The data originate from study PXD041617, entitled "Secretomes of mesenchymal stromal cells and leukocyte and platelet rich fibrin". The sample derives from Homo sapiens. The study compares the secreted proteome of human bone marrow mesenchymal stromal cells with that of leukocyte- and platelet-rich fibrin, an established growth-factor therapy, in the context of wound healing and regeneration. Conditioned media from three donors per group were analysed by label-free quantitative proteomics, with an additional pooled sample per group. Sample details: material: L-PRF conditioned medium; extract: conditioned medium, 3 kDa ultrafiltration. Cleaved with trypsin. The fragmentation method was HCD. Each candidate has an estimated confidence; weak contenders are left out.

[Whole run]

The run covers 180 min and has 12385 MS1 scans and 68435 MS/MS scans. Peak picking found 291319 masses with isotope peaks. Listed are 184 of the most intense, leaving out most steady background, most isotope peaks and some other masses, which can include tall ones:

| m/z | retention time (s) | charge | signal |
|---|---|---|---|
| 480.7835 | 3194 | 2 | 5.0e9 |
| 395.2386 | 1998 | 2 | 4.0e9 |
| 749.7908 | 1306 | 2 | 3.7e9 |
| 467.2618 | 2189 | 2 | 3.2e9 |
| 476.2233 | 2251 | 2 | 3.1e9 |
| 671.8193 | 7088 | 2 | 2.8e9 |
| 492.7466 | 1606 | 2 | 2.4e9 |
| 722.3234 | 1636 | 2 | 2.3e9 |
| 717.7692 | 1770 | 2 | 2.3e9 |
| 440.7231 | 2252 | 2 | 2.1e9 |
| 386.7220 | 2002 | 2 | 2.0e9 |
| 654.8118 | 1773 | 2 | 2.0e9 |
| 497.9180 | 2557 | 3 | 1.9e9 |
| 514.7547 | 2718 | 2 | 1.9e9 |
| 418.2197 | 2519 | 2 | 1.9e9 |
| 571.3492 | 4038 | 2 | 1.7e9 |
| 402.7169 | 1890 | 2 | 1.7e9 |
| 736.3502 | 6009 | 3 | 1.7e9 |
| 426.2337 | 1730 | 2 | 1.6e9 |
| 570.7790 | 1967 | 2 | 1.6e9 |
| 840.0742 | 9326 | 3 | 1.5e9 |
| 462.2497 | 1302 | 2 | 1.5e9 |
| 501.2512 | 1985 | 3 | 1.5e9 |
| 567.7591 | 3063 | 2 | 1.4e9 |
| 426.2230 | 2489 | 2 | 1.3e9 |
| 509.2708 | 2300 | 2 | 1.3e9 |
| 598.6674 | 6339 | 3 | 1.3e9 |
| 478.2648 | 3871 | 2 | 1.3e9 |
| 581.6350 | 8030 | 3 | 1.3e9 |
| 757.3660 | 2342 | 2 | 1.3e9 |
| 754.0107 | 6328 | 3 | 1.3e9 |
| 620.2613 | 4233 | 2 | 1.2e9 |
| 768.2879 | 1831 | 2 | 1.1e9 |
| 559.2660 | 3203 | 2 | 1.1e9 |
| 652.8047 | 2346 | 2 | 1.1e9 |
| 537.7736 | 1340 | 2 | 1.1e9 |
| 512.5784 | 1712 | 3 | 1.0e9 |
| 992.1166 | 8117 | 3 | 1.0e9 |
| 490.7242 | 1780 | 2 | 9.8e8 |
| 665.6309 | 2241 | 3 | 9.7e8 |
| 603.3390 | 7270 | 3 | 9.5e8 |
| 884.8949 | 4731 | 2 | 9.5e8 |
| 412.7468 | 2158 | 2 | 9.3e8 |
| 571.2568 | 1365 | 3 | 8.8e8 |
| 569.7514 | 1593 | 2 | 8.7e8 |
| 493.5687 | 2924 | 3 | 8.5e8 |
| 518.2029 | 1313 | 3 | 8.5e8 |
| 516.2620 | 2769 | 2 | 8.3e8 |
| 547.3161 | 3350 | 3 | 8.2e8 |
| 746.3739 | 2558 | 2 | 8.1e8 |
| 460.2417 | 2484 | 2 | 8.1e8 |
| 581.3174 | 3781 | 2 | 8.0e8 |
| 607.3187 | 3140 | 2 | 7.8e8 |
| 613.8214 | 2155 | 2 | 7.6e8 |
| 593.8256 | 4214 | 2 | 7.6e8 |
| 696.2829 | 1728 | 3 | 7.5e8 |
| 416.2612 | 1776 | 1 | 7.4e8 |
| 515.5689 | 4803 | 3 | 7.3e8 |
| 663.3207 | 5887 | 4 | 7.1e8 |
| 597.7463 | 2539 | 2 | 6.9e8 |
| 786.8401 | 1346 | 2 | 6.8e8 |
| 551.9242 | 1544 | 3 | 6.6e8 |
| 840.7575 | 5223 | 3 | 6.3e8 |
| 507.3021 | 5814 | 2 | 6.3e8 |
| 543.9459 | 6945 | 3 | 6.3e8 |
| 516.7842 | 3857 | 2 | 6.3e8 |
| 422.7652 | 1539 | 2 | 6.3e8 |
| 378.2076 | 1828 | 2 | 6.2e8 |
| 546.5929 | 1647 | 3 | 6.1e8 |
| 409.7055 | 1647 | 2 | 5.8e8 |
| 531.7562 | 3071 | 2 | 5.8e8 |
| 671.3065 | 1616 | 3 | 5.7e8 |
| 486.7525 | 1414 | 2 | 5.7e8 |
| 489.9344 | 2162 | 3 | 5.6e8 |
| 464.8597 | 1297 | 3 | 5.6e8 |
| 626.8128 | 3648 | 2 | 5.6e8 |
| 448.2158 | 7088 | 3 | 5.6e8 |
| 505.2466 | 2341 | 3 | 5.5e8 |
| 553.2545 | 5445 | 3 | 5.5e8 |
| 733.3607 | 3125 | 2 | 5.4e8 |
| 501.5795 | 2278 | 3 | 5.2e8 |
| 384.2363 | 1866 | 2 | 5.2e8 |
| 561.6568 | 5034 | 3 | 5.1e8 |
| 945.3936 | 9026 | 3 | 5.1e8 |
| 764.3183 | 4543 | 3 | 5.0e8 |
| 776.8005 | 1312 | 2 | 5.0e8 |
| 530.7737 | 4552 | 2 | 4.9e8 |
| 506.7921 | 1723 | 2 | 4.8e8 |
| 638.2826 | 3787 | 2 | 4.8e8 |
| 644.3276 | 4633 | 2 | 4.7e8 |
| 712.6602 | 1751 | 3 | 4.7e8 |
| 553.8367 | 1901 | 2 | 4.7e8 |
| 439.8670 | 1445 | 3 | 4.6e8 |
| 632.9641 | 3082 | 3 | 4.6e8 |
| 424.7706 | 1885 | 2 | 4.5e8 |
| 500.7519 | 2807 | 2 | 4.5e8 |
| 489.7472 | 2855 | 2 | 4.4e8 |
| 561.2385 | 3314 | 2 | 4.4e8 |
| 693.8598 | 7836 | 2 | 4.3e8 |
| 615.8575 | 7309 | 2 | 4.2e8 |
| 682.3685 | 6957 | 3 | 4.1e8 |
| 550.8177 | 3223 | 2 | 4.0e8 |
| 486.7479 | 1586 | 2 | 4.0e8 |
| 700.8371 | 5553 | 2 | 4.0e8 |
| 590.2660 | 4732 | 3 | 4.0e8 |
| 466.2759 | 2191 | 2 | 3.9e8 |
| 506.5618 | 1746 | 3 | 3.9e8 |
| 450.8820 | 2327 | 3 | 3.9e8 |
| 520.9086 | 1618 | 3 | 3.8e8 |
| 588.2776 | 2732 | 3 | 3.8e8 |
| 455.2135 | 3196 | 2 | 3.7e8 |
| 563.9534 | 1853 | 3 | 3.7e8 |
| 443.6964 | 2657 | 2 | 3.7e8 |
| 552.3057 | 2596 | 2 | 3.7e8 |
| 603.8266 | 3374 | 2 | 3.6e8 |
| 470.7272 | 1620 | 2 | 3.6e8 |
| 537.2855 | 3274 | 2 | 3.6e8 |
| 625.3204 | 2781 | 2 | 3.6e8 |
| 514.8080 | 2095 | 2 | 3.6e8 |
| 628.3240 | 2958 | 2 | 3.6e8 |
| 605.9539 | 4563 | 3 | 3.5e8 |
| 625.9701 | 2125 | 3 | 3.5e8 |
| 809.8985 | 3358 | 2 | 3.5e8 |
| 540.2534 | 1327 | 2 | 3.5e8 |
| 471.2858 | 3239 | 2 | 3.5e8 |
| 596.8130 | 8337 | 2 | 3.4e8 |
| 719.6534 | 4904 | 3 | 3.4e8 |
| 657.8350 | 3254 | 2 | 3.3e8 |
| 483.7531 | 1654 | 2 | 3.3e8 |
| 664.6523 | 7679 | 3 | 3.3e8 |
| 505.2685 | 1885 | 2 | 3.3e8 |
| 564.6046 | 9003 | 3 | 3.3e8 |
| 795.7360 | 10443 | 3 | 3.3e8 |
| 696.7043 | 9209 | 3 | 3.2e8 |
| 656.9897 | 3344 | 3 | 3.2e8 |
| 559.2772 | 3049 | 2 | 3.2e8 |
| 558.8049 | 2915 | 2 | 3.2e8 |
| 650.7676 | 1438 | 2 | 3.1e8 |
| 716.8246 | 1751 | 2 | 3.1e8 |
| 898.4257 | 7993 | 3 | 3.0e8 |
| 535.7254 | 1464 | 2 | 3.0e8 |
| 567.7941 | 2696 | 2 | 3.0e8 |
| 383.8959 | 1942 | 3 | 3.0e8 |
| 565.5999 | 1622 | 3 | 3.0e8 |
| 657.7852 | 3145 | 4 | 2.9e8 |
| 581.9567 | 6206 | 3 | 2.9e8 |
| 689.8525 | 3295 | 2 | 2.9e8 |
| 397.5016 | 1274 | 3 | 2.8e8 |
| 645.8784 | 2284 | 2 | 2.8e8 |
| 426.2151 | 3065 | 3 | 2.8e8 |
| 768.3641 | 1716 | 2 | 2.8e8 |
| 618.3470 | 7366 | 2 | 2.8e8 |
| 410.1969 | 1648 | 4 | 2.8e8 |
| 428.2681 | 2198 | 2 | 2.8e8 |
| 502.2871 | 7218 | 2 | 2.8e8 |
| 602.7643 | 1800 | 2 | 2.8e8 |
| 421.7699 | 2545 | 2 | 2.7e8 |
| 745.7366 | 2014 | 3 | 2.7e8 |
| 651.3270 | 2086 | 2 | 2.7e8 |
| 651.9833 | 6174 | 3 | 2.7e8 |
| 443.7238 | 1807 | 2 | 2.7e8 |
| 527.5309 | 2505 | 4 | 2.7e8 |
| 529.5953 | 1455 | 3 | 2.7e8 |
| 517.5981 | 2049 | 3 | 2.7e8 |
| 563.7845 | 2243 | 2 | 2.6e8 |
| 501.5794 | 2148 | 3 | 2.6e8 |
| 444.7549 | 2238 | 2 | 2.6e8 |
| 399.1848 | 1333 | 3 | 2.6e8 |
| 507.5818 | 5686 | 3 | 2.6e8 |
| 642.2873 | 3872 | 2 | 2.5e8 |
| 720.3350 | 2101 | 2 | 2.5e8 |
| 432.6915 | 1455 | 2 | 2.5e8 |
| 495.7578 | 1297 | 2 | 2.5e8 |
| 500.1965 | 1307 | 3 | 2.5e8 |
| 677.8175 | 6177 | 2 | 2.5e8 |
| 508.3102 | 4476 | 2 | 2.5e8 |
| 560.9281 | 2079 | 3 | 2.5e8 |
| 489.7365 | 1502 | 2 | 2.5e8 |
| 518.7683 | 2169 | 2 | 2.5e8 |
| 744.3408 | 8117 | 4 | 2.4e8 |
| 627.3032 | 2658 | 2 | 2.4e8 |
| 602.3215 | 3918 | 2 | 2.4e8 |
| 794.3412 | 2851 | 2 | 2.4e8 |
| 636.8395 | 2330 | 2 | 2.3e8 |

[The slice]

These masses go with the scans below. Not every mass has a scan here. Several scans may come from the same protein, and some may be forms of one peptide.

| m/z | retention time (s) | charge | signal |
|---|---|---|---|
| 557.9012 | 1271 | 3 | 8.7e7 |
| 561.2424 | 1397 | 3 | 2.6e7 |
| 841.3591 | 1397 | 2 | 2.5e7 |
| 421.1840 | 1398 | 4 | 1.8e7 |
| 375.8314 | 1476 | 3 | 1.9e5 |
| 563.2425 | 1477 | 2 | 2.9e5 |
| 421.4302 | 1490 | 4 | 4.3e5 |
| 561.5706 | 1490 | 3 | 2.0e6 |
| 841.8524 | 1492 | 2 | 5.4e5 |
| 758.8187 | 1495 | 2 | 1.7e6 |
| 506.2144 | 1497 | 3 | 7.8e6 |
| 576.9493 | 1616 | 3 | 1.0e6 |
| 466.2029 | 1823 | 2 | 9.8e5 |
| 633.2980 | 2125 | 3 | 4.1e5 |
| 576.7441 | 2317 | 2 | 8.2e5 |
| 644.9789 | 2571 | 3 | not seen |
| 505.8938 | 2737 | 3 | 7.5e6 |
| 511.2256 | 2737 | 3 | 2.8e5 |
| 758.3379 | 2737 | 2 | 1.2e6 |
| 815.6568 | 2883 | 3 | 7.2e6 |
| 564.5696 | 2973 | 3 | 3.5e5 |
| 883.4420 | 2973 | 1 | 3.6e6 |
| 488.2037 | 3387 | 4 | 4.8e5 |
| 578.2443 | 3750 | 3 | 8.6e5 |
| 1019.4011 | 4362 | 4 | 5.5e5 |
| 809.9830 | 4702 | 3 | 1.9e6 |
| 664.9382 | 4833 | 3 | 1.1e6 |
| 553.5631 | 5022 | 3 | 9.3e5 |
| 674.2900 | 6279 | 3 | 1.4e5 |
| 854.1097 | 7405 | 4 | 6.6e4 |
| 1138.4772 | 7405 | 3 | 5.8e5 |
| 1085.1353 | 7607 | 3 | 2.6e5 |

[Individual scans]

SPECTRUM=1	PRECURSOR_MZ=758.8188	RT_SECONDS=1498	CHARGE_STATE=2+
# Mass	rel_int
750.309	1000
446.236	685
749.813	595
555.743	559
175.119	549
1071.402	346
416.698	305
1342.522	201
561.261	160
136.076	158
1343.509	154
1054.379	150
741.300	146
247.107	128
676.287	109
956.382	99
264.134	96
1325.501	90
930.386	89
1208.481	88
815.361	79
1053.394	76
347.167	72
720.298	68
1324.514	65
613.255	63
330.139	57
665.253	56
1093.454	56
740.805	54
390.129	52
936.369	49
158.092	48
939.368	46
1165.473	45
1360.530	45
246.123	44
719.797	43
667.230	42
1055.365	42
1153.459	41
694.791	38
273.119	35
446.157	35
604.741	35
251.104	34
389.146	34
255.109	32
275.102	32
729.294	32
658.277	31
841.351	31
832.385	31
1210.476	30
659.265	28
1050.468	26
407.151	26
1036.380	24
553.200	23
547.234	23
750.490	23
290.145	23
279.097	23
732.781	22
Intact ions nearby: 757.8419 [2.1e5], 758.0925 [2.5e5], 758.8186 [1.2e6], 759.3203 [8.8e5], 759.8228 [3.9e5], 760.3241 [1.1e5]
Suggested sequence: QYDYDRDDVGDR
Match confidence: very high, 99%
Interpreted peaks: 175.12 y1 | 290.15 y2 | 347.17 y3 | 446.24 y4 | 561.26 y5 | 676.29 y6 | 832.39 y7 | 416.70 y7++ | 555.74 y9++ | 613.26 y10++ | 694.79 y11++ | 407.15 b3 | 841.35 b6 | 956.38 b7 | 1071.40 b8 | 1342.52 b11 | 158.09 y1-NH3 | 273.12 y2-NH3 | 330.14 y3-NH3 | 658.28 y6-H2O | 659.27 y6-NH3 | 815.36 y7-NH3 | 930.39 y8-NH3 | 1093.45 y9-NH3 | 547.23 y9-NH3++ | 1208.48 y10-NH3 | 604.74 y10-NH3++ | 275.10 b2-NH3 | 389.15 b3-H2O | 390.13 b3-NH3 | 553.20 b4-NH3 | 667.23 b5-H2O | 1053.39 b8-H2O | 1054.38 b8-NH3 | 1210.48 b10-NH3 | 1324.51 b11-H2O | 1325.50 b11-NH3 | 264.13 a2 | 749.81 p-H2O++ | 750.31 p-NH3++ | 251.10 internal YD-CO | 279.10 internal YD | 136.08 Imm-Y

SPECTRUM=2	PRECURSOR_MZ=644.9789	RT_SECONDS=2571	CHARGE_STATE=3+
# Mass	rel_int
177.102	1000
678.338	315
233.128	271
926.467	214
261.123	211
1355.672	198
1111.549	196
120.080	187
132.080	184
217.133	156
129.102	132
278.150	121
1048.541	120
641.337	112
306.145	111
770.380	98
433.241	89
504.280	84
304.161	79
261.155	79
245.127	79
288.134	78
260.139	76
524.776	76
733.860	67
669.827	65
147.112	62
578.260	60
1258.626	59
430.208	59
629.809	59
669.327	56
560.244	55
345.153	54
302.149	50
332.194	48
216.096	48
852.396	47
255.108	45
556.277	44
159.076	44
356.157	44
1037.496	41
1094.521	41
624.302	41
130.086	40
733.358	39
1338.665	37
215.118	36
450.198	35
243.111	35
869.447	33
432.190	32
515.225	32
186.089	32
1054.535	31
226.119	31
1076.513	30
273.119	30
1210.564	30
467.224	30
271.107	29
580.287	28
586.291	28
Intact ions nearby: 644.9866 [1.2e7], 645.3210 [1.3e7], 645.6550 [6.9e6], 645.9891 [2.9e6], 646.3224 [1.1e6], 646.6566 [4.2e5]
Suggested sequence: (cam)-FTGSQPFGQGVEHATANK
Match confidence: moderate, 70%
Interpreted peaks: 147.11 y1 | 261.16 y2 | 332.19 y3 | 433.24 y4 | 504.28 y5 | 641.34 y6 | 770.38 y7 | 869.45 y8 | 926.47 y9 | 1054.54 y10 | 1111.55 y11 | 556.28 y11++ | 1258.63 y12 | 629.81 y12++ | 1355.67 y13 | 678.34 y13++ | 306.15 b2 | 450.20 b4 | 578.26 b5 | 129.10 y1-H2O | 130.09 y1-NH3 | 624.30 y6-NH3 | 1037.50 y10-NH3 | 1094.52 y11-NH3 | 669.33 y13-H2O++ | 669.83 y13-NH3++ | 733.36 y14-H2O++ | 733.86 y14-NH3++ | 288.13 b2-H2O | 345.15 b3-H2O | 432.19 b4-H2O | 560.24 b5-H2O | 177.10 a1 | 278.15 a2 | 159.08 internal TG | 186.09 internal GQ | 216.10 internal SQ | 217.13 internal PF-CO | 226.12 internal QP | 243.11 internal GQG | 245.13 internal PF | 255.11 internal GSQ-H2O | 273.12 internal GSQ | 302.15 internal PFG | 430.21 internal QPFG | 120.08 Imm-F

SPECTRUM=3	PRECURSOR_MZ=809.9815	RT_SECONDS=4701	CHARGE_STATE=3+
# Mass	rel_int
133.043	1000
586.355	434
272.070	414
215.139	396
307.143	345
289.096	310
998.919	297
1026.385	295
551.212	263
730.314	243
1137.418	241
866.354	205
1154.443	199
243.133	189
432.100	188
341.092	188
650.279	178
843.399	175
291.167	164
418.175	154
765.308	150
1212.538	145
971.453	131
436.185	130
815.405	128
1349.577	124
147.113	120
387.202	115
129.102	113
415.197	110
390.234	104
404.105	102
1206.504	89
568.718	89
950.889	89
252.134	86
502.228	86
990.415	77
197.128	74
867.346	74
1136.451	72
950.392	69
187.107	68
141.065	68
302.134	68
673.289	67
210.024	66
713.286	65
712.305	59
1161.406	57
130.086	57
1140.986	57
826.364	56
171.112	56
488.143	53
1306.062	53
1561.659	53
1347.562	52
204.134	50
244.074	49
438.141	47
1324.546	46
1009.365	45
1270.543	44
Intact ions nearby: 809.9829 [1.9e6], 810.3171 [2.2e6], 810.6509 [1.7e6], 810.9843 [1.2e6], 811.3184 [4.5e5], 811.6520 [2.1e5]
Suggested sequence: C(pyrocam)GAC(cam)PPGYSGNGIQC(cam)TDVDEC(cam)K
Match confidence: moderate, 70%
Interpreted peaks: 147.11 y1 | 307.14 y2 | 436.19 y3 | 551.21 y4 | 650.28 y5 | 765.31 y6 | 866.35 y7 | 1026.39 y8 | 1154.44 y9 | 1324.55 y11 | 950.39 y17++ | 998.92 y18++ | 272.07 b3 | 432.10 b4 | 1161.41 b12 | 129.10 y1-H2O | 130.09 y1-NH3 | 418.18 y3-H2O | 1009.37 y8-NH3 | 1137.42 y9-NH3 | 568.72 y9-H2O++ | 990.42 y18-NH3++ | 244.07 a3 | 404.11 a4 | 252.13 internal PPG | 289.10 internal GAC(cam) | 415.20 internal PPGY | 502.23 internal PPGYS | 133.04 Imm-C(cam) | 950.89 y17++ 13C

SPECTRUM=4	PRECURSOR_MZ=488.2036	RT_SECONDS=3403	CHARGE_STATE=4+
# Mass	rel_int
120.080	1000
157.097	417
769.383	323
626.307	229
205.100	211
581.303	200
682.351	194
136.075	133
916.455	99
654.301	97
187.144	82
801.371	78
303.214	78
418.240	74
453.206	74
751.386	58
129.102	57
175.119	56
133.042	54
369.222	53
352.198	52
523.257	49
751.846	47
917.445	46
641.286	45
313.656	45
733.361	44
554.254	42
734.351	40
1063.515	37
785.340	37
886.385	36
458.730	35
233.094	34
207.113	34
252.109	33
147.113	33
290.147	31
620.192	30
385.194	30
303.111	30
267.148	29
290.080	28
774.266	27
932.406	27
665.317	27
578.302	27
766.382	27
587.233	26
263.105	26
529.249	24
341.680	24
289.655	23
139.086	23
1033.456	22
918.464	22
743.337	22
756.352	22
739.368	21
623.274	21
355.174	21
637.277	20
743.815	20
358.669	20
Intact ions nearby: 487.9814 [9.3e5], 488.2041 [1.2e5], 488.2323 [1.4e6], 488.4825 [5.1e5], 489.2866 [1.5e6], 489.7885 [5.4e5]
Suggested sequence: C(cam)ENTDPGYNC(cam)LPC(cam)PPR
Match confidence: high, 90%
Interpreted peaks: 175.12 y1 | 369.22 y3 | 529.25 y4 | 626.31 y5 | 313.66 y5++ | 290.08 b2 | 620.19 b5 | 774.27 b7 | 352.20 y3-NH3 | 886.39 y15-H2O++ | 133.04 a1 | 136.08 Imm-Y

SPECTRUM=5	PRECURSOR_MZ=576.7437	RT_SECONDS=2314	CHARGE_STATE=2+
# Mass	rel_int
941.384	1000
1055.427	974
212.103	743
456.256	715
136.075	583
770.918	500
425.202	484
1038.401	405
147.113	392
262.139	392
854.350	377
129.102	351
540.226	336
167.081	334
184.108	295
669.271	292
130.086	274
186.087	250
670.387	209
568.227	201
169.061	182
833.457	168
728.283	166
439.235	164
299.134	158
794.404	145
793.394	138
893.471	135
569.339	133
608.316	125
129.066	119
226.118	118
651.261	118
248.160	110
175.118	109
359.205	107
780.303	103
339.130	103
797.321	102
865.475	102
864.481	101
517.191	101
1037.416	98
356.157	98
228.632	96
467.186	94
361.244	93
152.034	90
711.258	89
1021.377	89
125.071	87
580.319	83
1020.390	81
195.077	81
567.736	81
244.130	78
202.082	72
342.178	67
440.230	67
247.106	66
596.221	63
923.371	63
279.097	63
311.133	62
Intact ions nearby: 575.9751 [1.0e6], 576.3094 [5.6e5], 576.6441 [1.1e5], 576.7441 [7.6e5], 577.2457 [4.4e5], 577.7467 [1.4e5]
Suggested sequence: PNSGQEDYDK
Match confidence: very high, 99%
Interpreted peaks: 147.11 y1 | 262.14 y2 | 425.20 y3 | 540.23 y4 | 669.27 y5 | 854.35 y7 | 941.38 y8 | 1055.43 y9 | 212.10 b2 | 299.13 b3 | 356.16 b4 | 728.28 b7 | 129.10 y1-H2O | 130.09 y1-NH3 | 244.13 y2-H2O | 651.26 y5-H2O | 780.30 y6-NH3 | 923.37 y8-H2O | 1037.42 y9-H2O | 1038.40 y9-NH3 | 195.08 b2-NH3 | 339.13 b4-NH3 | 467.19 b5-NH3 | 711.26 b7-NH3 | 184.11 a2 | 567.74 p-H2O++ | 568.23 p-NH3++ | 186.09 internal GQ | 202.08 internal NS | 279.10 internal DY | 136.08 Imm-Y

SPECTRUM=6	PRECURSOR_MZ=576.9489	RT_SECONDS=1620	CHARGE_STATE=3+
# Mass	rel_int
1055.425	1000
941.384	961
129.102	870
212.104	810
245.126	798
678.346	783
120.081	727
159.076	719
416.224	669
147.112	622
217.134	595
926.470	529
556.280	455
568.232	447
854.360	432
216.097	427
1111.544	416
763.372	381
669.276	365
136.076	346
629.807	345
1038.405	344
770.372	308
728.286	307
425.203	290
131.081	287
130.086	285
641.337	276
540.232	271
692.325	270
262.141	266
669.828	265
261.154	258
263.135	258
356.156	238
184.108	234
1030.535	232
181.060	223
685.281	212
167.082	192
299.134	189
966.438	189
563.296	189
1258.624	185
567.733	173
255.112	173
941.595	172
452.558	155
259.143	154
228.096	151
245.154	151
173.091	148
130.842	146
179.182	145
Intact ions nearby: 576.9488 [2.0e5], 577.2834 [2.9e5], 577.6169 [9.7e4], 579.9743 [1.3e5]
Suggested sequence: TGSQPFGQGVEHATANK
Match confidence: very high, 99%
Interpreted peaks: 147.11 y1 | 261.15 y2 | 131.08 y2++ | 641.34 y6 | 770.37 y7 | 926.47 y9 | 1111.54 y11 | 556.28 y11++ | 1258.62 y12 | 629.81 y12++ | 678.35 y13++ | 159.08 b2 | 129.10 y1-H2O | 130.09 y1-NH3 | 669.83 y13-NH3++ | 228.10 b3-H2O | 356.16 b4-H2O | 120.08 Imm-F

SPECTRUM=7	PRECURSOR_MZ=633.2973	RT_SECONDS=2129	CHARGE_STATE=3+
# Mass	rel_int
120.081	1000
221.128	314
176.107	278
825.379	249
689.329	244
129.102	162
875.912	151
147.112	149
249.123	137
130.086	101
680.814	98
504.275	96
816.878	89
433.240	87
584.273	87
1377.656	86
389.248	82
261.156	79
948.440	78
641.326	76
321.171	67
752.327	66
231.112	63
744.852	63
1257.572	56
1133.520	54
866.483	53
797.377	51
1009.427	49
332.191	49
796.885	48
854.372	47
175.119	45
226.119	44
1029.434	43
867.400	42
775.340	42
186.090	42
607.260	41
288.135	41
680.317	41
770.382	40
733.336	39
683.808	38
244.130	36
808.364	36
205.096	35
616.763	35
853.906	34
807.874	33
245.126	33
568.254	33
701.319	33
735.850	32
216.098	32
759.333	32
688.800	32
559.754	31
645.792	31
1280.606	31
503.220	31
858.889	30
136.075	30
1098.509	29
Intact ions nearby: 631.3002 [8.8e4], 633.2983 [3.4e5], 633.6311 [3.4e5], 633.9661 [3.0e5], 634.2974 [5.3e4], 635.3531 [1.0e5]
Suggested sequence: unknown

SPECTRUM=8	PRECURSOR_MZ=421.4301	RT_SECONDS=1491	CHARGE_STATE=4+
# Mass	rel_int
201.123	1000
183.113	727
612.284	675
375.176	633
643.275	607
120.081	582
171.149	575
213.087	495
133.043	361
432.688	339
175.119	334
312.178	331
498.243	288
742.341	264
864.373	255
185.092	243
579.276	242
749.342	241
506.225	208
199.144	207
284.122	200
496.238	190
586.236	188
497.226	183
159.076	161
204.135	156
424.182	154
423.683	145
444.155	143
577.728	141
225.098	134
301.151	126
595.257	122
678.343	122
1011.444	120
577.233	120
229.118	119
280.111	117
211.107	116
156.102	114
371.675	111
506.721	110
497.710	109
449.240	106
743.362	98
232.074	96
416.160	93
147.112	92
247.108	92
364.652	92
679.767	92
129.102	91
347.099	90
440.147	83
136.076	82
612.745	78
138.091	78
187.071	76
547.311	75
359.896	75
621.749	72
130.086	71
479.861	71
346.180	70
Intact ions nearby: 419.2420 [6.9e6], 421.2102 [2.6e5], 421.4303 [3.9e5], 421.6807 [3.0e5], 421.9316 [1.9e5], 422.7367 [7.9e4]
Suggested sequence: EVPDAC(cam)FN(deam)HNGEHR
Match confidence: very high, 99%
Interpreted peaks: 175.12 y1 | 312.18 y2 | 498.24 y4 | 612.28 y5 | 749.34 y6 | 375.18 y6++ | 864.37 y7 | 432.69 y7++ | 1011.44 y8 | 506.23 y8++ | 586.24 y9++ | 229.12 b2 | 621.75 b11++ | 595.26 y5-NH3 | 423.68 y7-H2O++ | 424.18 y7-NH3++ | 497.71 y8-NH3++ | 577.23 y9-H2O++ | 577.73 y9-NH3++ | 211.11 b2-H2O | 612.75 b11-H2O++ | 201.12 a2 | 159.08 internal DA-CO | 185.09 internal PD-CO | 187.07 internal DA | 213.09 internal PD | 232.07 internal AC(cam) | 284.12 internal PDA | 347.10 internal DAC(cam) | 444.16 internal PDAC(cam) | 120.08 Imm-F | 133.04 Imm-C(cam)

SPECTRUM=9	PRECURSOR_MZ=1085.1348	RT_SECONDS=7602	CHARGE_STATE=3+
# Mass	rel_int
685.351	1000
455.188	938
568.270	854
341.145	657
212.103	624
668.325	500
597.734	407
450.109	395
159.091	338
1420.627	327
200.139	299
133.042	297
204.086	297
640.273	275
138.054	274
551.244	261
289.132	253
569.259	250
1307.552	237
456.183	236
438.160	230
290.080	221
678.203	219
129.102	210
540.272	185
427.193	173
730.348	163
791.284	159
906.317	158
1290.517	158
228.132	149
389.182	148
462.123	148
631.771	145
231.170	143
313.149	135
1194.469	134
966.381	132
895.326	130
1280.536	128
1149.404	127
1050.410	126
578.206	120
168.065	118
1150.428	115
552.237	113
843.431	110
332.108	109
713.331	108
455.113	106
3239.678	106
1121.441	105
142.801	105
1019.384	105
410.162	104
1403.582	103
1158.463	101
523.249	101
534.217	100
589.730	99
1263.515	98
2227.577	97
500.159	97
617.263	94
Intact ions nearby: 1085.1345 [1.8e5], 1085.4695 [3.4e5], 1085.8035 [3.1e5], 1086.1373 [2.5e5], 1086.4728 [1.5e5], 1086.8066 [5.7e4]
Suggested sequence: C(cam)EC(cam)KPGYAGNGIIC(cam)GEDTDLDGWPNENLV
Match confidence: high, 90%
Interpreted peaks: 231.17 y2 | 685.35 y6 | 290.08 b2 | 450.11 b3 | 578.21 b4 | 966.38 b8 | 1194.47 b11 | 597.73 b11++ | 1307.55 b12 | 1420.63 b13 | 668.33 y6-NH3 | 1290.52 b12-NH3 | 133.04 a1 | 332.11 internal DTD | 341.15 internal PNE | 389.18 internal PGYA | 455.19 internal PNEN | 568.27 internal PNENL | 159.09 Imm-W

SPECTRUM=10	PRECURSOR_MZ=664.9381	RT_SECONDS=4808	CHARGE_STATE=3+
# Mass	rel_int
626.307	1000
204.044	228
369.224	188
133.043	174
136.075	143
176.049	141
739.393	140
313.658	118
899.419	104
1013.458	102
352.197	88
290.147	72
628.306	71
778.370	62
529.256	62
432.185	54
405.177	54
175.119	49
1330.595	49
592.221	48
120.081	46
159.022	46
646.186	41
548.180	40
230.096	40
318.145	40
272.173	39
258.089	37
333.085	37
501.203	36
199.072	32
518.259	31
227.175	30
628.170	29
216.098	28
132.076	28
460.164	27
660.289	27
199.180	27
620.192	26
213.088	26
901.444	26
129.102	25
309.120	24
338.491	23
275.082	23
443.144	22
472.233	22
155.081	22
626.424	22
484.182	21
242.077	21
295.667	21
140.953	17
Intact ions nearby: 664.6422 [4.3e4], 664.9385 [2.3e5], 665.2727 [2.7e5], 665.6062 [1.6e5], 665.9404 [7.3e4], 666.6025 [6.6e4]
Against scan 4, this peptide measures about 43.01 Da heavier. Recurring here: that scan's y1, y3, y4, y5 and y5++. Moved by the same mass: scan 4's b2 to 333.09.
Suggested sequence: (carb)-C(cam)ENTDPGYNC(cam)LPC(cam)PPR
Match confidence: high, 90%
Interpreted peaks: 175.12 y1 | 272.17 y2 | 369.22 y3 | 529.26 y4 | 626.31 y5 | 313.66 y5++ | 739.39 y6 | 899.42 y7 | 1013.46 y8 | 1330.60 y11 | 204.04 b1 | 333.09 b2 | 548.18 b4 | 352.20 y3-NH3 | 646.19 b5-NH3 | 176.05 a1 | 155.08 internal PG | 213.09 internal DP | 216.10 internal NT | 230.10 internal PC(cam)-CO | 258.09 internal PC(cam) | 275.08 internal NC(cam) | 318.15 internal PGY | 432.19 internal PGYN | 460.16 internal ENTD | 592.22 internal PGYNC(cam) | 133.04 Imm-C(cam) | 136.08 Imm-Y

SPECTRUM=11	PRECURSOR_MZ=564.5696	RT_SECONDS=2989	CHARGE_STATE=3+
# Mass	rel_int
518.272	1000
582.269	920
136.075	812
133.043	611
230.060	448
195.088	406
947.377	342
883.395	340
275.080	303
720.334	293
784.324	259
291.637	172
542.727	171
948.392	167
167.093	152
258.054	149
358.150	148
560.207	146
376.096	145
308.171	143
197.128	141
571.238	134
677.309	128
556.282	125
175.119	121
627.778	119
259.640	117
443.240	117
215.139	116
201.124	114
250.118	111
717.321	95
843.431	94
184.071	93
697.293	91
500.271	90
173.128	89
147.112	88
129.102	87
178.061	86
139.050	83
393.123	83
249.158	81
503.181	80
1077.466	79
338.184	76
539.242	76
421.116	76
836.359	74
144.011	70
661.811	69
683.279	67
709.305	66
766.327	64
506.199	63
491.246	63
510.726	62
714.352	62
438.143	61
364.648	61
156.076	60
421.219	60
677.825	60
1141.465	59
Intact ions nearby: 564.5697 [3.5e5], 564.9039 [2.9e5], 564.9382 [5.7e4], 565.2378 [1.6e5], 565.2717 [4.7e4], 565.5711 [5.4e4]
Suggested sequence: C(cam)NYLGHYSDPM(ox)YR
Match confidence: very high, 99%
Interpreted peaks: 175.12 y1 | 338.18 y2 | 582.27 y4 | 291.64 y4++ | 697.29 y5 | 784.32 y6 | 947.38 y7 | 542.73 y8++ | 1141.47 y9 | 571.24 y9++ | 627.78 y10++ | 709.31 y11++ | 766.33 y12++ | 275.08 b2 | 438.14 b3 | 421.22 y3-CH4SO | 518.27 y4-CH4SO | 259.64 y4-CH4SO++ | 883.40 y7-CH4SO | 510.73 y8-CH4SO++ | 1077.47 y9-CH4SO | 539.24 y9-CH4SO++ | 677.31 y11-CH4SO++ | 258.05 b2-NH3 | 421.12 b3-NH3 | 364.65 b6-NH3++ | 133.04 a1 | 167.09 internal GH-CO | 195.09 internal GH | 308.17 internal LGH | 358.15 internal GHY | 136.08 Imm-Y

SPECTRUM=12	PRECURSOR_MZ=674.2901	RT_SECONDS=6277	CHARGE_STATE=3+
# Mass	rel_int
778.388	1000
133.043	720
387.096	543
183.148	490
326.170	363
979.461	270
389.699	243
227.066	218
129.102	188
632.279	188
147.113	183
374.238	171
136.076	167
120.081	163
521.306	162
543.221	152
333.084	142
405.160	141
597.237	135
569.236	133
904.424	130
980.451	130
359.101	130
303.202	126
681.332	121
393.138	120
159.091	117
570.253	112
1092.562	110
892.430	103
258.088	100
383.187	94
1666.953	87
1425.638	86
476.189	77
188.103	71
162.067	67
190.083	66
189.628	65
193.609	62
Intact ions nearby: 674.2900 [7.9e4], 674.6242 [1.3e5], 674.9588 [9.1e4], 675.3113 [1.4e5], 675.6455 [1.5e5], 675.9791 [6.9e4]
Suggested sequence: (pyro)-QDC(cam)PIDGC(cam)LSNPC(cam)FAGVK
Match confidence: very high, 99%
Interpreted peaks: 147.11 y1 | 303.20 y3 | 374.24 y4 | 521.31 y5 | 681.33 y6 | 778.39 y7 | 389.70 y7++ | 892.43 y8 | 979.46 y9 | 1092.56 y10 | 227.07 b2 | 387.10 b3 | 597.24 b5 | 129.10 y1-H2O | 359.10 a3 | 569.24 a5 | 258.09 internal C(cam)P | 326.17 internal PID | 333.08 internal DGC(cam) | 405.16 internal PC(cam)F | 543.22 internal PIDGC(cam) | 120.08 Imm-F | 133.04 Imm-C(cam)

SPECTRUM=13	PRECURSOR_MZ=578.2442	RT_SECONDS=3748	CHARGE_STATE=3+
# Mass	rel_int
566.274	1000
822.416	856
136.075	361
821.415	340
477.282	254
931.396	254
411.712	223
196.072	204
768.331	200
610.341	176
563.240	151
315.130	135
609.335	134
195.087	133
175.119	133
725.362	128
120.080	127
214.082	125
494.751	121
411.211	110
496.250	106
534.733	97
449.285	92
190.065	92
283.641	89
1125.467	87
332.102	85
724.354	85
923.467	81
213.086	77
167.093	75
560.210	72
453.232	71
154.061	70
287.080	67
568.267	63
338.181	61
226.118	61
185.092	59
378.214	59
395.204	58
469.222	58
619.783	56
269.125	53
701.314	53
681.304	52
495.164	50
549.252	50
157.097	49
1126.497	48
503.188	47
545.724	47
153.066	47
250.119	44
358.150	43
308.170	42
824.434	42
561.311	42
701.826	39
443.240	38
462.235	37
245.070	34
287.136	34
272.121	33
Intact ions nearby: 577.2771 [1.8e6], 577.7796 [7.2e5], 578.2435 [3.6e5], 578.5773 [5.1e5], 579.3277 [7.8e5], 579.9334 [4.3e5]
Relative to scan 11, this peptide measures about 41.02 Da heavier. Recurring here: scan 11's y1 and y2. Moved by the same mass, divided by the ion's charge: that scan's y8++ to 563.24 (y9++ here).
Suggested sequence: (cam)-C(cam)NYLGHYSDPMYR
Match confidence: moderate, 75%
Interpreted peaks: 175.12 y1 | 338.18 y2 | 469.22 y3 | 566.27 y4 | 283.64 y4++ | 681.30 y5 | 768.33 y6 | 931.40 y7 | 534.73 y8++ | 1125.47 y9 | 563.24 y9++ | 619.78 y10++ | 701.31 y11++ | 332.10 b2 | 495.16 b3 | 549.25 y4-NH3 | 190.07 a1 | 308.17 internal LGH | 358.15 internal GHY | 503.19 internal HYSD | 136.08 Imm-Y

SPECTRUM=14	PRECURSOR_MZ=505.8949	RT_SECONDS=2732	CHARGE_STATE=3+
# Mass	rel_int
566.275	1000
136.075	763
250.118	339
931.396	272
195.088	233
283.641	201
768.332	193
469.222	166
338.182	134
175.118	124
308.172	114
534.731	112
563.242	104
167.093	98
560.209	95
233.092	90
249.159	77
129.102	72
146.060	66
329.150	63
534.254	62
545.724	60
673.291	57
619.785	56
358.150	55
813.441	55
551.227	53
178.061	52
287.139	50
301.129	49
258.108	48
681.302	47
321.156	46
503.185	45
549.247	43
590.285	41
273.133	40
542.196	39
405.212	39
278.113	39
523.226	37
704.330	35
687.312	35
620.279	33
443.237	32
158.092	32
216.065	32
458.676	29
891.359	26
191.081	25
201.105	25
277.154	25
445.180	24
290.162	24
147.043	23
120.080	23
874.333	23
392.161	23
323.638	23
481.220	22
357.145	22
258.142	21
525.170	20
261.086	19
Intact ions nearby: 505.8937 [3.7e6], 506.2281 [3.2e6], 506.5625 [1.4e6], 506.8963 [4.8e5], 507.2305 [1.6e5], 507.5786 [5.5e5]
Suggested sequence: NYLGHYSDPMYR
Match confidence: very high, 99%
Interpreted peaks: 175.12 y1 | 338.18 y2 | 469.22 y3 | 566.28 y4 | 283.64 y4++ | 681.30 y5 | 768.33 y6 | 931.40 y7 | 534.73 y8++ | 563.24 y9++ | 619.79 y10++ | 278.11 b2 | 158.09 y1-NH3 | 321.16 y2-NH3 | 549.25 y4-NH3 | 261.09 b2-NH3 | 250.12 a2 | 167.09 internal GH-CO | 195.09 internal GH | 249.16 internal YL-CO | 273.13 internal HY-CO | 277.15 internal YL | 301.13 internal HY | 308.17 internal LGH | 358.15 internal GHY | 392.16 internal PMY | 445.18 internal GHYS | 503.19 internal HYSD | 136.08 Imm-Y

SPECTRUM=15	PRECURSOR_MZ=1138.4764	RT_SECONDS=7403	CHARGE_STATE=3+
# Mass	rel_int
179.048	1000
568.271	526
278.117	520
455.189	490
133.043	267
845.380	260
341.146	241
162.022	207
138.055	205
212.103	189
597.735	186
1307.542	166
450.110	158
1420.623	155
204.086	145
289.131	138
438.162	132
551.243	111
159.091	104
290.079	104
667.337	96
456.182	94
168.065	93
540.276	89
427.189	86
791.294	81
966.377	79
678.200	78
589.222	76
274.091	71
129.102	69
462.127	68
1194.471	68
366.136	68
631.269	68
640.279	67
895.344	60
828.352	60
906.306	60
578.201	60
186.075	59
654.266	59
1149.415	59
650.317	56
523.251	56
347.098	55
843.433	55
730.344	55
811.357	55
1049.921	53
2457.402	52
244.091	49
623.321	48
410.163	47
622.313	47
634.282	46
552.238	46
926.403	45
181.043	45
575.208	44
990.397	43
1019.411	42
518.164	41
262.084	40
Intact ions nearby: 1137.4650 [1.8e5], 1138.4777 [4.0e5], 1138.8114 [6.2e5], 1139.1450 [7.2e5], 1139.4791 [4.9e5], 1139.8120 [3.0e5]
Compared with scan 9, this peptide measures about 160.02 Da heavier. Shared peaks include that scan's b2, b3, b4, b8, b11, b11++, b12 and b13. Shifted by that mass: scan 9's y6 to 845.38 (y7 here).
Suggested sequence: C(cam)EC(cam)KPGYAGNGIIC(cam)GEDTDLDGWPNENLVC(cam)
Match confidence: high, 90%
Interpreted peaks: 179.05 y1 | 278.12 y2 | 634.28 y5 | 845.38 y7 | 290.08 b2 | 450.11 b3 | 578.20 b4 | 895.34 b7 | 966.38 b8 | 1194.47 b11 | 597.74 b11++ | 1307.54 b12 | 654.27 b12++ | 1420.62 b13 | 828.35 y7-NH3 | 589.22 b11-NH3++ | 133.04 a1 | 262.08 a2 | 212.10 internal PN | 244.09 internal NE | 289.13 internal C(cam)K | 341.15 internal PNE | 347.10 internal C(cam)GE | 455.19 internal PNEN | 462.13 internal C(cam)GED | 568.27 internal PNENL | 667.34 internal PNENLV | 159.09 Imm-W

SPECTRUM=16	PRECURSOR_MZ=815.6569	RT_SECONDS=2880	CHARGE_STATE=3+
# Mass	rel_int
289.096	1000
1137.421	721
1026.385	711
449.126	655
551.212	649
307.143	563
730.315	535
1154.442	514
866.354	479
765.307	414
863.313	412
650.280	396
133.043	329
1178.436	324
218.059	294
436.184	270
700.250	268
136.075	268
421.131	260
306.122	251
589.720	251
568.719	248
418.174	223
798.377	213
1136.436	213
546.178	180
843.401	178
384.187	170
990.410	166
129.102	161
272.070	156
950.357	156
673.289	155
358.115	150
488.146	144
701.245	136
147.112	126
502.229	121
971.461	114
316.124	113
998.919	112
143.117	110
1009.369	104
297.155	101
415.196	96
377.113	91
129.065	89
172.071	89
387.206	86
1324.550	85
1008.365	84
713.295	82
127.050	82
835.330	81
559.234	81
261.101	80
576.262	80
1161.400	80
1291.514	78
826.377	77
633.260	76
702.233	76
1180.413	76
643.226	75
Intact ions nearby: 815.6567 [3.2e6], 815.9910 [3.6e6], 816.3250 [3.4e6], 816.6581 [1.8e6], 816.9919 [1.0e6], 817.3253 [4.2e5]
Suggested sequence: C(cam)GAC(cam)PPGYSGNGIQC(cam)TDVDEC(cam)K
Match confidence: very high, 99%
Interpreted peaks: 147.11 y1 | 307.14 y2 | 436.18 y3 | 551.21 y4 | 650.28 y5 | 765.31 y6 | 866.35 y7 | 1026.39 y8 | 1154.44 y9 | 1324.55 y11 | 998.92 y18++ | 218.06 b2 | 289.10 b3 | 449.13 b4 | 546.18 b5 | 643.23 b6 | 700.25 b7 | 863.31 b8 | 950.36 b9 | 1178.44 b12 | 1291.51 b13 | 129.10 y1-H2O | 418.17 y3-H2O | 633.26 y5-NH3 | 1008.37 y8-H2O | 1009.37 y8-NH3 | 1136.44 y9-H2O | 1137.42 y9-NH3 | 568.72 y9-H2O++ | 990.41 y18-NH3++ | 1161.40 b12-NH3 | 133.04 a1 | 261.10 a3 | 421.13 a4 | 129.07 internal GA | 172.07 internal GN | 316.12 internal SGNG | 377.11 internal C(cam)TD | 415.20 internal PPGY | 502.23 internal PPGYS | 136.08 Imm-Y

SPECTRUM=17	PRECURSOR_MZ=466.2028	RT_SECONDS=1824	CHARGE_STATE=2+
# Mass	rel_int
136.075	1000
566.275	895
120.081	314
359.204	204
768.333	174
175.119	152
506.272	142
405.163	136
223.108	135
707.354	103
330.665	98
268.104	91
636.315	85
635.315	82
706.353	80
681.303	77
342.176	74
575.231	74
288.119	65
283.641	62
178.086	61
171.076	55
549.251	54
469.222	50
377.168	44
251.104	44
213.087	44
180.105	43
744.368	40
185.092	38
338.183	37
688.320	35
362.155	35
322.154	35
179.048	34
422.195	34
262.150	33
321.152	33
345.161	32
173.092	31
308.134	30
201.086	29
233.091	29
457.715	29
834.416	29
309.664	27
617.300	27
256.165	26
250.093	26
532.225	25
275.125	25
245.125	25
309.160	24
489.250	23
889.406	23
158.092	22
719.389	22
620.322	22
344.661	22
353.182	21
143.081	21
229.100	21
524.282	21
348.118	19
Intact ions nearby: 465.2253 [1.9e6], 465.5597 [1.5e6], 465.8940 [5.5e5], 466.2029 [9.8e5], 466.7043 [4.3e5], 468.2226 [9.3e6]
Compared with scan 14, the neutral mass is about 584.27 Da lighter. The peaks in common include that scan's y1, y2, y3, y4, y4++, y5 and y6.
Suggested sequence: YSDPMYR
Match confidence: very high, 99%
Interpreted peaks: 175.12 y1 | 338.18 y2 | 469.22 y3 | 566.28 y4 | 283.64 y4++ | 681.30 y5 | 768.33 y6 | 251.10 b2 | 158.09 y1-NH3 | 321.15 y2-NH3 | 549.25 y4-NH3 | 275.13 y4-NH3++ | 233.09 b2-H2O | 348.12 b3-H2O | 223.11 a2 | 185.09 internal DP-CO | 213.09 internal DP | 229.10 internal PM | 136.08 Imm-Y

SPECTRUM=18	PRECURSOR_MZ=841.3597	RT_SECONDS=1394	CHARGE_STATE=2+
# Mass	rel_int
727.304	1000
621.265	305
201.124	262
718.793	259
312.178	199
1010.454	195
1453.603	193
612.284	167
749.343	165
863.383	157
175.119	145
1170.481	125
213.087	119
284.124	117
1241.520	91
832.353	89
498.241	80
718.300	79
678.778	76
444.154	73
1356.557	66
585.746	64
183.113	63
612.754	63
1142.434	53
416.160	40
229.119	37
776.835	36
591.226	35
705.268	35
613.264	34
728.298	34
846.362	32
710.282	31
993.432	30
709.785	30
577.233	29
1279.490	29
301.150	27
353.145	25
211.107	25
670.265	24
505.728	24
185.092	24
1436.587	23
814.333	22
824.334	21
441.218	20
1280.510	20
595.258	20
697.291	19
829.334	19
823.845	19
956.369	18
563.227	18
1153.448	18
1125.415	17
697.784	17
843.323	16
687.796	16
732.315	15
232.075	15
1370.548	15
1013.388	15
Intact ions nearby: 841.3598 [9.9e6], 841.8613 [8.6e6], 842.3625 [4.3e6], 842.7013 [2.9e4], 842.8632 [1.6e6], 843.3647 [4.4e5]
Compared with scan 8, the neutral mass is about 0.99 Da lighter. Shared peaks include scan 8's b2, y1, y2, y4, y5 and y6. Moved by the same mass, divided by the ion's charge: scan 8's y7 to 863.38, y8 to 1010.45, y8++ to 505.73, y9++ to 585.75.
Suggested sequence: EVPDAC(cam)FNHNGEHR
Match confidence: very high, 99%
Interpreted peaks: 175.12 y1 | 312.18 y2 | 441.22 y3 | 498.24 y4 | 612.28 y5 | 749.34 y6 | 863.38 y7 | 1010.45 y8 | 505.73 y8++ | 1170.48 y9 | 585.75 y9++ | 1356.56 y11 | 678.78 y11++ | 1453.60 y12 | 727.30 y12++ | 776.84 y13++ | 229.12 b2 | 1370.55 b12 | 595.26 y5-NH3 | 732.32 y6-NH3 | 846.36 y7-NH3 | 993.43 y8-NH3 | 1153.45 y9-NH3 | 577.23 y9-NH3++ | 612.75 y10-NH3++ | 670.27 y11-NH3++ | 1436.59 y12-NH3 | 718.30 y12-H2O++ | 718.79 y12-NH3++ | 211.11 b2-H2O | 201.12 a2 | 832.35 p-H2O++ | 185.09 internal PD-CO | 213.09 internal PD | 232.08 internal AC(cam) | 284.12 internal PDA | 444.15 internal PDAC(cam) | 591.23 internal PDAC(cam)F | 705.27 internal PDAC(cam)FN

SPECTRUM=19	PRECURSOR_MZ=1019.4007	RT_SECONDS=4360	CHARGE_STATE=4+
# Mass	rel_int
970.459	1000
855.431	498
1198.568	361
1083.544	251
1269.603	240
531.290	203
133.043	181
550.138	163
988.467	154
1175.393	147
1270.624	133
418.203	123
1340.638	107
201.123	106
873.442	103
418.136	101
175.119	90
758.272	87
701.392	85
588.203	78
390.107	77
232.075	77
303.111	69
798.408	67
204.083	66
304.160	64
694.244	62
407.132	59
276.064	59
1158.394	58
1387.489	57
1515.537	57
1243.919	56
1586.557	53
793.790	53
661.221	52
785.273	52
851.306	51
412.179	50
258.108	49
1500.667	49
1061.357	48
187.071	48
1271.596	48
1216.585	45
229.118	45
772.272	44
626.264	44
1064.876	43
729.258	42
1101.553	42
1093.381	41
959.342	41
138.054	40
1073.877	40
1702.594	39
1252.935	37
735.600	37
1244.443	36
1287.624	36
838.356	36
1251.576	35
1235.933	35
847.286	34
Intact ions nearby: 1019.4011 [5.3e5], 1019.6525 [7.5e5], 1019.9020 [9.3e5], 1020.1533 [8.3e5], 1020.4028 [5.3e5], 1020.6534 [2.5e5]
Suggested sequence: unknown

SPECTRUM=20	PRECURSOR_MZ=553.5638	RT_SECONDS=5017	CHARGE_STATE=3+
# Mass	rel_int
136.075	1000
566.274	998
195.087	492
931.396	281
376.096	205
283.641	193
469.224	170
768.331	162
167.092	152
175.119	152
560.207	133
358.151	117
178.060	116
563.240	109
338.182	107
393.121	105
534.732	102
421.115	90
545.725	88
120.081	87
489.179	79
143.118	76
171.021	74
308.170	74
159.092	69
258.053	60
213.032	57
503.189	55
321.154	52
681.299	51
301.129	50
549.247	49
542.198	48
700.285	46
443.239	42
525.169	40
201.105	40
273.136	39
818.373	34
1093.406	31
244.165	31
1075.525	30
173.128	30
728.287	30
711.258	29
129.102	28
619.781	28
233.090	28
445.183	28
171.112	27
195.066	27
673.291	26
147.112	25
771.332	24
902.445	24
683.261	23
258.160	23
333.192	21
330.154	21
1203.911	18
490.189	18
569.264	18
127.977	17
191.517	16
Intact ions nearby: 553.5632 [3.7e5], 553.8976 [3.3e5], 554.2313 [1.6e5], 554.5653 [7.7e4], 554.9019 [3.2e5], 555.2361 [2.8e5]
Relative to scan 14, this peptide measures about 143.01 Da heavier. The peaks in common include that scan's y4, y4++, y5, y6, y7, y8++, y9++ and y10++. Moved by the same mass: scan 14's b2 to 421.12 (b3 here).
Suggested sequence: C(cam)N(-nh3)YLGHYSDPMYR
Match confidence: moderate, 75%
Interpreted peaks: 175.12 y1 | 338.18 y2 | 469.22 y3 | 566.27 y4 | 283.64 y4++ | 681.30 y5 | 768.33 y6 | 931.40 y7 | 534.73 y8++ | 563.24 y9++ | 619.78 y10++ | 258.05 b2 | 421.12 b3 | 728.29 b6 | 1093.41 b9 | 321.15 y2-NH3 | 549.25 y4-NH3 | 711.26 b6-NH3 | 393.12 a3 | 700.29 a6 | 143.12 internal LG-CO | 167.09 internal GH-CO | 171.11 internal LG | 195.09 internal GH | 273.14 internal HY-CO | 301.13 internal HY | 308.17 internal LGH | 358.15 internal GHY | 445.18 internal GHYS | 503.19 internal HYSD | 136.08 Imm-Y

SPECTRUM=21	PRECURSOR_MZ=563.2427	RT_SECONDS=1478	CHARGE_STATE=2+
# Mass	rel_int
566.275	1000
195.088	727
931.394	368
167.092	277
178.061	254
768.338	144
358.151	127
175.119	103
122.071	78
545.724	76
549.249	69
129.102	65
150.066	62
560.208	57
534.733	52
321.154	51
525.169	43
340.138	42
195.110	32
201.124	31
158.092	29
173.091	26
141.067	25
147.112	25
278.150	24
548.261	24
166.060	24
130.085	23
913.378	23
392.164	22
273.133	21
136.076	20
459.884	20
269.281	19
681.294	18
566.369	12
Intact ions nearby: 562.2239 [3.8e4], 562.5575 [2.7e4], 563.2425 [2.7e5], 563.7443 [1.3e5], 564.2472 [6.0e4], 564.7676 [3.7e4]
Relative to scan 17, the neutral mass is about 194.08 Da heavier. Shared peaks include scan 17's y1, y4, y5 and y6.
Suggested sequence: GHYSDPMYR
Match confidence: very high, 99%
Interpreted peaks: 175.12 y1 | 566.28 y4 | 681.29 y5 | 768.34 y6 | 931.39 y7 | 534.73 y8++ | 195.09 b2 | 358.15 b3 | 560.21 b5 | 158.09 y1-NH3 | 321.15 y2-NH3 | 548.26 y4-H2O | 549.25 y4-NH3 | 913.38 y7-H2O | 340.14 b3-H2O | 167.09 a2 | 392.16 internal PMY | 136.08 Imm-Y

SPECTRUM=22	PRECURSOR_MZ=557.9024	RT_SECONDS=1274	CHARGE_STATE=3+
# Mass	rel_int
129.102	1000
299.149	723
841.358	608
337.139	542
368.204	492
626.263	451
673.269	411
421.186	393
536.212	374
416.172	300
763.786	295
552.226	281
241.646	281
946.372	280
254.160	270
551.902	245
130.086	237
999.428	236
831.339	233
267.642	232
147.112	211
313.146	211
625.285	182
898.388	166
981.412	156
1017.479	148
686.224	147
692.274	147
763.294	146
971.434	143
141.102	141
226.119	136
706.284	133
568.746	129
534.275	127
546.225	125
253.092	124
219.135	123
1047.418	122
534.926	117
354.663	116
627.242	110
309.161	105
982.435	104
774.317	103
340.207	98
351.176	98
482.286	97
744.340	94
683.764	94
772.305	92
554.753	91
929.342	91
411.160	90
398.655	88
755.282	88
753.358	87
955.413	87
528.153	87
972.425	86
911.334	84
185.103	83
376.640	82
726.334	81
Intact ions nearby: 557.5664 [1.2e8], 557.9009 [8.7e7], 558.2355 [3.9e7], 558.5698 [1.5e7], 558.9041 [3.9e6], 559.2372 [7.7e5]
Suggested sequence: PRNPC(cam)TDGTHDC(cam)NK
Match confidence: very high, 99%
Interpreted peaks: 147.11 y1 | 421.19 y3 | 536.21 y4 | 673.27 y5 | 337.14 y5++ | 774.32 y6 | 831.34 y7 | 416.17 y7++ | 946.37 y8 | 1047.42 y9 | 254.16 b2 | 368.20 b3 | 625.29 b5 | 313.15 b5++ | 726.33 b6 | 841.36 b7 | 898.39 b8 | 999.43 b9 | 568.75 b10++ | 626.26 b11++ | 706.28 b12++ | 763.29 b13++ | 129.10 y1-H2O | 130.09 y1-NH3 | 929.34 y8-NH3 | 351.18 b3-NH3 | 354.66 b6-H2O++ | 981.41 b9-H2O | 340.21 a3 | 971.43 a9 | 551.90 p-H2O+++ | 552.23 p-NH3+++ | 253.09 internal HD | 411.16 internal DGTH

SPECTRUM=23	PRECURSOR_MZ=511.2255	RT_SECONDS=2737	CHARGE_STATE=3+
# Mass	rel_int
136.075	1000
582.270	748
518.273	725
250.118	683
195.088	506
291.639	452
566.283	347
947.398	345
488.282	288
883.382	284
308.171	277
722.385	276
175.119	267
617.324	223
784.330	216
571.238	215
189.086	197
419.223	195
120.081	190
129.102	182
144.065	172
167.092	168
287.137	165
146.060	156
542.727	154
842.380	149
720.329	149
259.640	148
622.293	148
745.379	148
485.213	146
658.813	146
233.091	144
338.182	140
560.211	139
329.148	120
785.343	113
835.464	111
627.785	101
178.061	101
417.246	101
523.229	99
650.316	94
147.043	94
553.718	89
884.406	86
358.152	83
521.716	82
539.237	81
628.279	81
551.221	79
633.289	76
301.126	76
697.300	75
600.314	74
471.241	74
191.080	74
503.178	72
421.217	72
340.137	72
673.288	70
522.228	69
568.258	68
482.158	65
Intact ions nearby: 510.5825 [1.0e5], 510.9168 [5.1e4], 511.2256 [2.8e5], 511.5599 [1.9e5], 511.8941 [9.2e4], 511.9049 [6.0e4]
Compared with scan 14, the neutral mass is about 15.99 Da heavier. Shared peaks include that scan's y1 and y2. Shifted by that mass, divided by the ion's charge: scan 14's y3 to 485.21, y4 to 582.27, y4++ to 291.64, y5 to 697.30, y6 to 784.33.
Suggested sequence: NYLGHYSDPM(ox)YR
Match confidence: high, 95%
Interpreted peaks: 175.12 y1 | 338.18 y2 | 485.21 y3 | 582.27 y4 | 291.64 y4++ | 697.30 y5 | 784.33 y6 | 947.40 y7 | 542.73 y8++ | 571.24 y9++ | 627.79 y10++ | 421.22 y3-CH4SO | 518.27 y4-CH4SO | 259.64 y4-CH4SO++ | 720.33 y6-CH4SO | 539.24 y9-CH4SO++ | 568.26 b5-NH3 | 250.12 a2 | 308.17 internal LGH | 358.15 internal GHY | 136.08 Imm-Y

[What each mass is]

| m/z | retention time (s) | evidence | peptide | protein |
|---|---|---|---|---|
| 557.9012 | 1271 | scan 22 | PRNPC(cam)TDGTHDC(cam)NK | THBS1 |
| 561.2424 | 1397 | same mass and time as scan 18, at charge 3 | EVPDAC(cam)FNHNGEHR | THBS1 |
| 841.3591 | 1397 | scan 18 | EVPDAC(cam)FNHNGEHR | THBS1 |
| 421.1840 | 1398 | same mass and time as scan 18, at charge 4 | EVPDAC(cam)FNHNGEHR | THBS1 |
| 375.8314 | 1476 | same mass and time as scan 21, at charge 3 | GHYSDPMYR | THBS1 |
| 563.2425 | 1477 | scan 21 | GHYSDPMYR | THBS1 |
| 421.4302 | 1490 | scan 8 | EVPDAC(cam)FN(deam)HNGEHR | THBS1 |
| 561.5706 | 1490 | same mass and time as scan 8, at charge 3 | EVPDAC(cam)FN(deam)HNGEHR | THBS1 |
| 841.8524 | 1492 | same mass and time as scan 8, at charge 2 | EVPDAC(cam)FN(deam)HNGEHR | THBS1 |
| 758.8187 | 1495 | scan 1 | QYDYDRDDVGDR | THBS1 |
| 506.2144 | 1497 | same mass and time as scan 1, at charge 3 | QYDYDRDDVGDR | THBS1 |
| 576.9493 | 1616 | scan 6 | TGSQPFGQGVEHATANK | THBS1 |
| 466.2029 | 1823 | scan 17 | YSDPMYR | THBS1 |
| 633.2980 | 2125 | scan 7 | unknown | - |
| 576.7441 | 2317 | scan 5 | PNSGQEDYDK | THBS1 |
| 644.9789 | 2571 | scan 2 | (cam)-FTGSQPFGQGVEHATANK (uncertain) | THBS1, if the peptide is right |
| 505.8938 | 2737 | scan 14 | NYLGHYSDPMYR | THBS1 |
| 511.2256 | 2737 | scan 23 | NYLGHYSDPM(ox)YR | THBS1 |
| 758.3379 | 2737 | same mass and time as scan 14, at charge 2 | NYLGHYSDPMYR | THBS1 |
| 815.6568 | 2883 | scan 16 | C(cam)GAC(cam)PPGYSGNGIQC(cam)TDVDEC(cam)K | THBS1 |
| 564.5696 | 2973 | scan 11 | C(cam)NYLGHYSDPM(ox)YR | THBS1 |
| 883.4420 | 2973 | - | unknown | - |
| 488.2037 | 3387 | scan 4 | C(cam)ENTDPGYNC(cam)LPC(cam)PPR | THBS1 |
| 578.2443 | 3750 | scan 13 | (cam)-C(cam)NYLGHYSDPMYR (uncertain) | THBS1, if the peptide is right |
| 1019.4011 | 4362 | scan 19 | unknown | - |
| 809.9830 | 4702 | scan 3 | C(pyrocam)GAC(cam)PPGYSGNGIQC(cam)TDVDEC(cam)K (uncertain) | THBS1, if the peptide is right |
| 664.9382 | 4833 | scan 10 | (carb)-C(cam)ENTDPGYNC(cam)LPC(cam)PPR | THBS1 |
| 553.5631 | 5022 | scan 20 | C(cam)N(-nh3)YLGHYSDPMYR (uncertain) | THBS1, if the peptide is right |
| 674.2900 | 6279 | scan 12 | (pyro)-QDC(cam)PIDGC(cam)LSNPC(cam)FAGVK | THBS1 |
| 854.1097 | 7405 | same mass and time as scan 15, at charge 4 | C(cam)EC(cam)KPGYAGNGIIC(cam)GEDTDLDGWPNENLVC(cam) | THBS1 |
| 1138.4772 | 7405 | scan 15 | C(cam)EC(cam)KPGYAGNGIIC(cam)GEDTDLDGWPNENLVC(cam) | THBS1 |
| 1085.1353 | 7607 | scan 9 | C(cam)EC(cam)KPGYAGNGIIC(cam)GEDTDLDGWPNENLV | THBS1 |

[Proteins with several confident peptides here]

- Scans 1, 4, 5, 6, 8, 9, 10, 11, 12, 14, 15, 16, 17, 18, 21, 22 and 23: 14 peptides of Thrombospondin-1 (THBS1, P07996). These scans cover residues 544-561, 572-623, 625-641, 646-659, 663-705, 722-731 and 762-773 of its 1170 residues. Scans 2, 3, 13 and 20 may belong here too.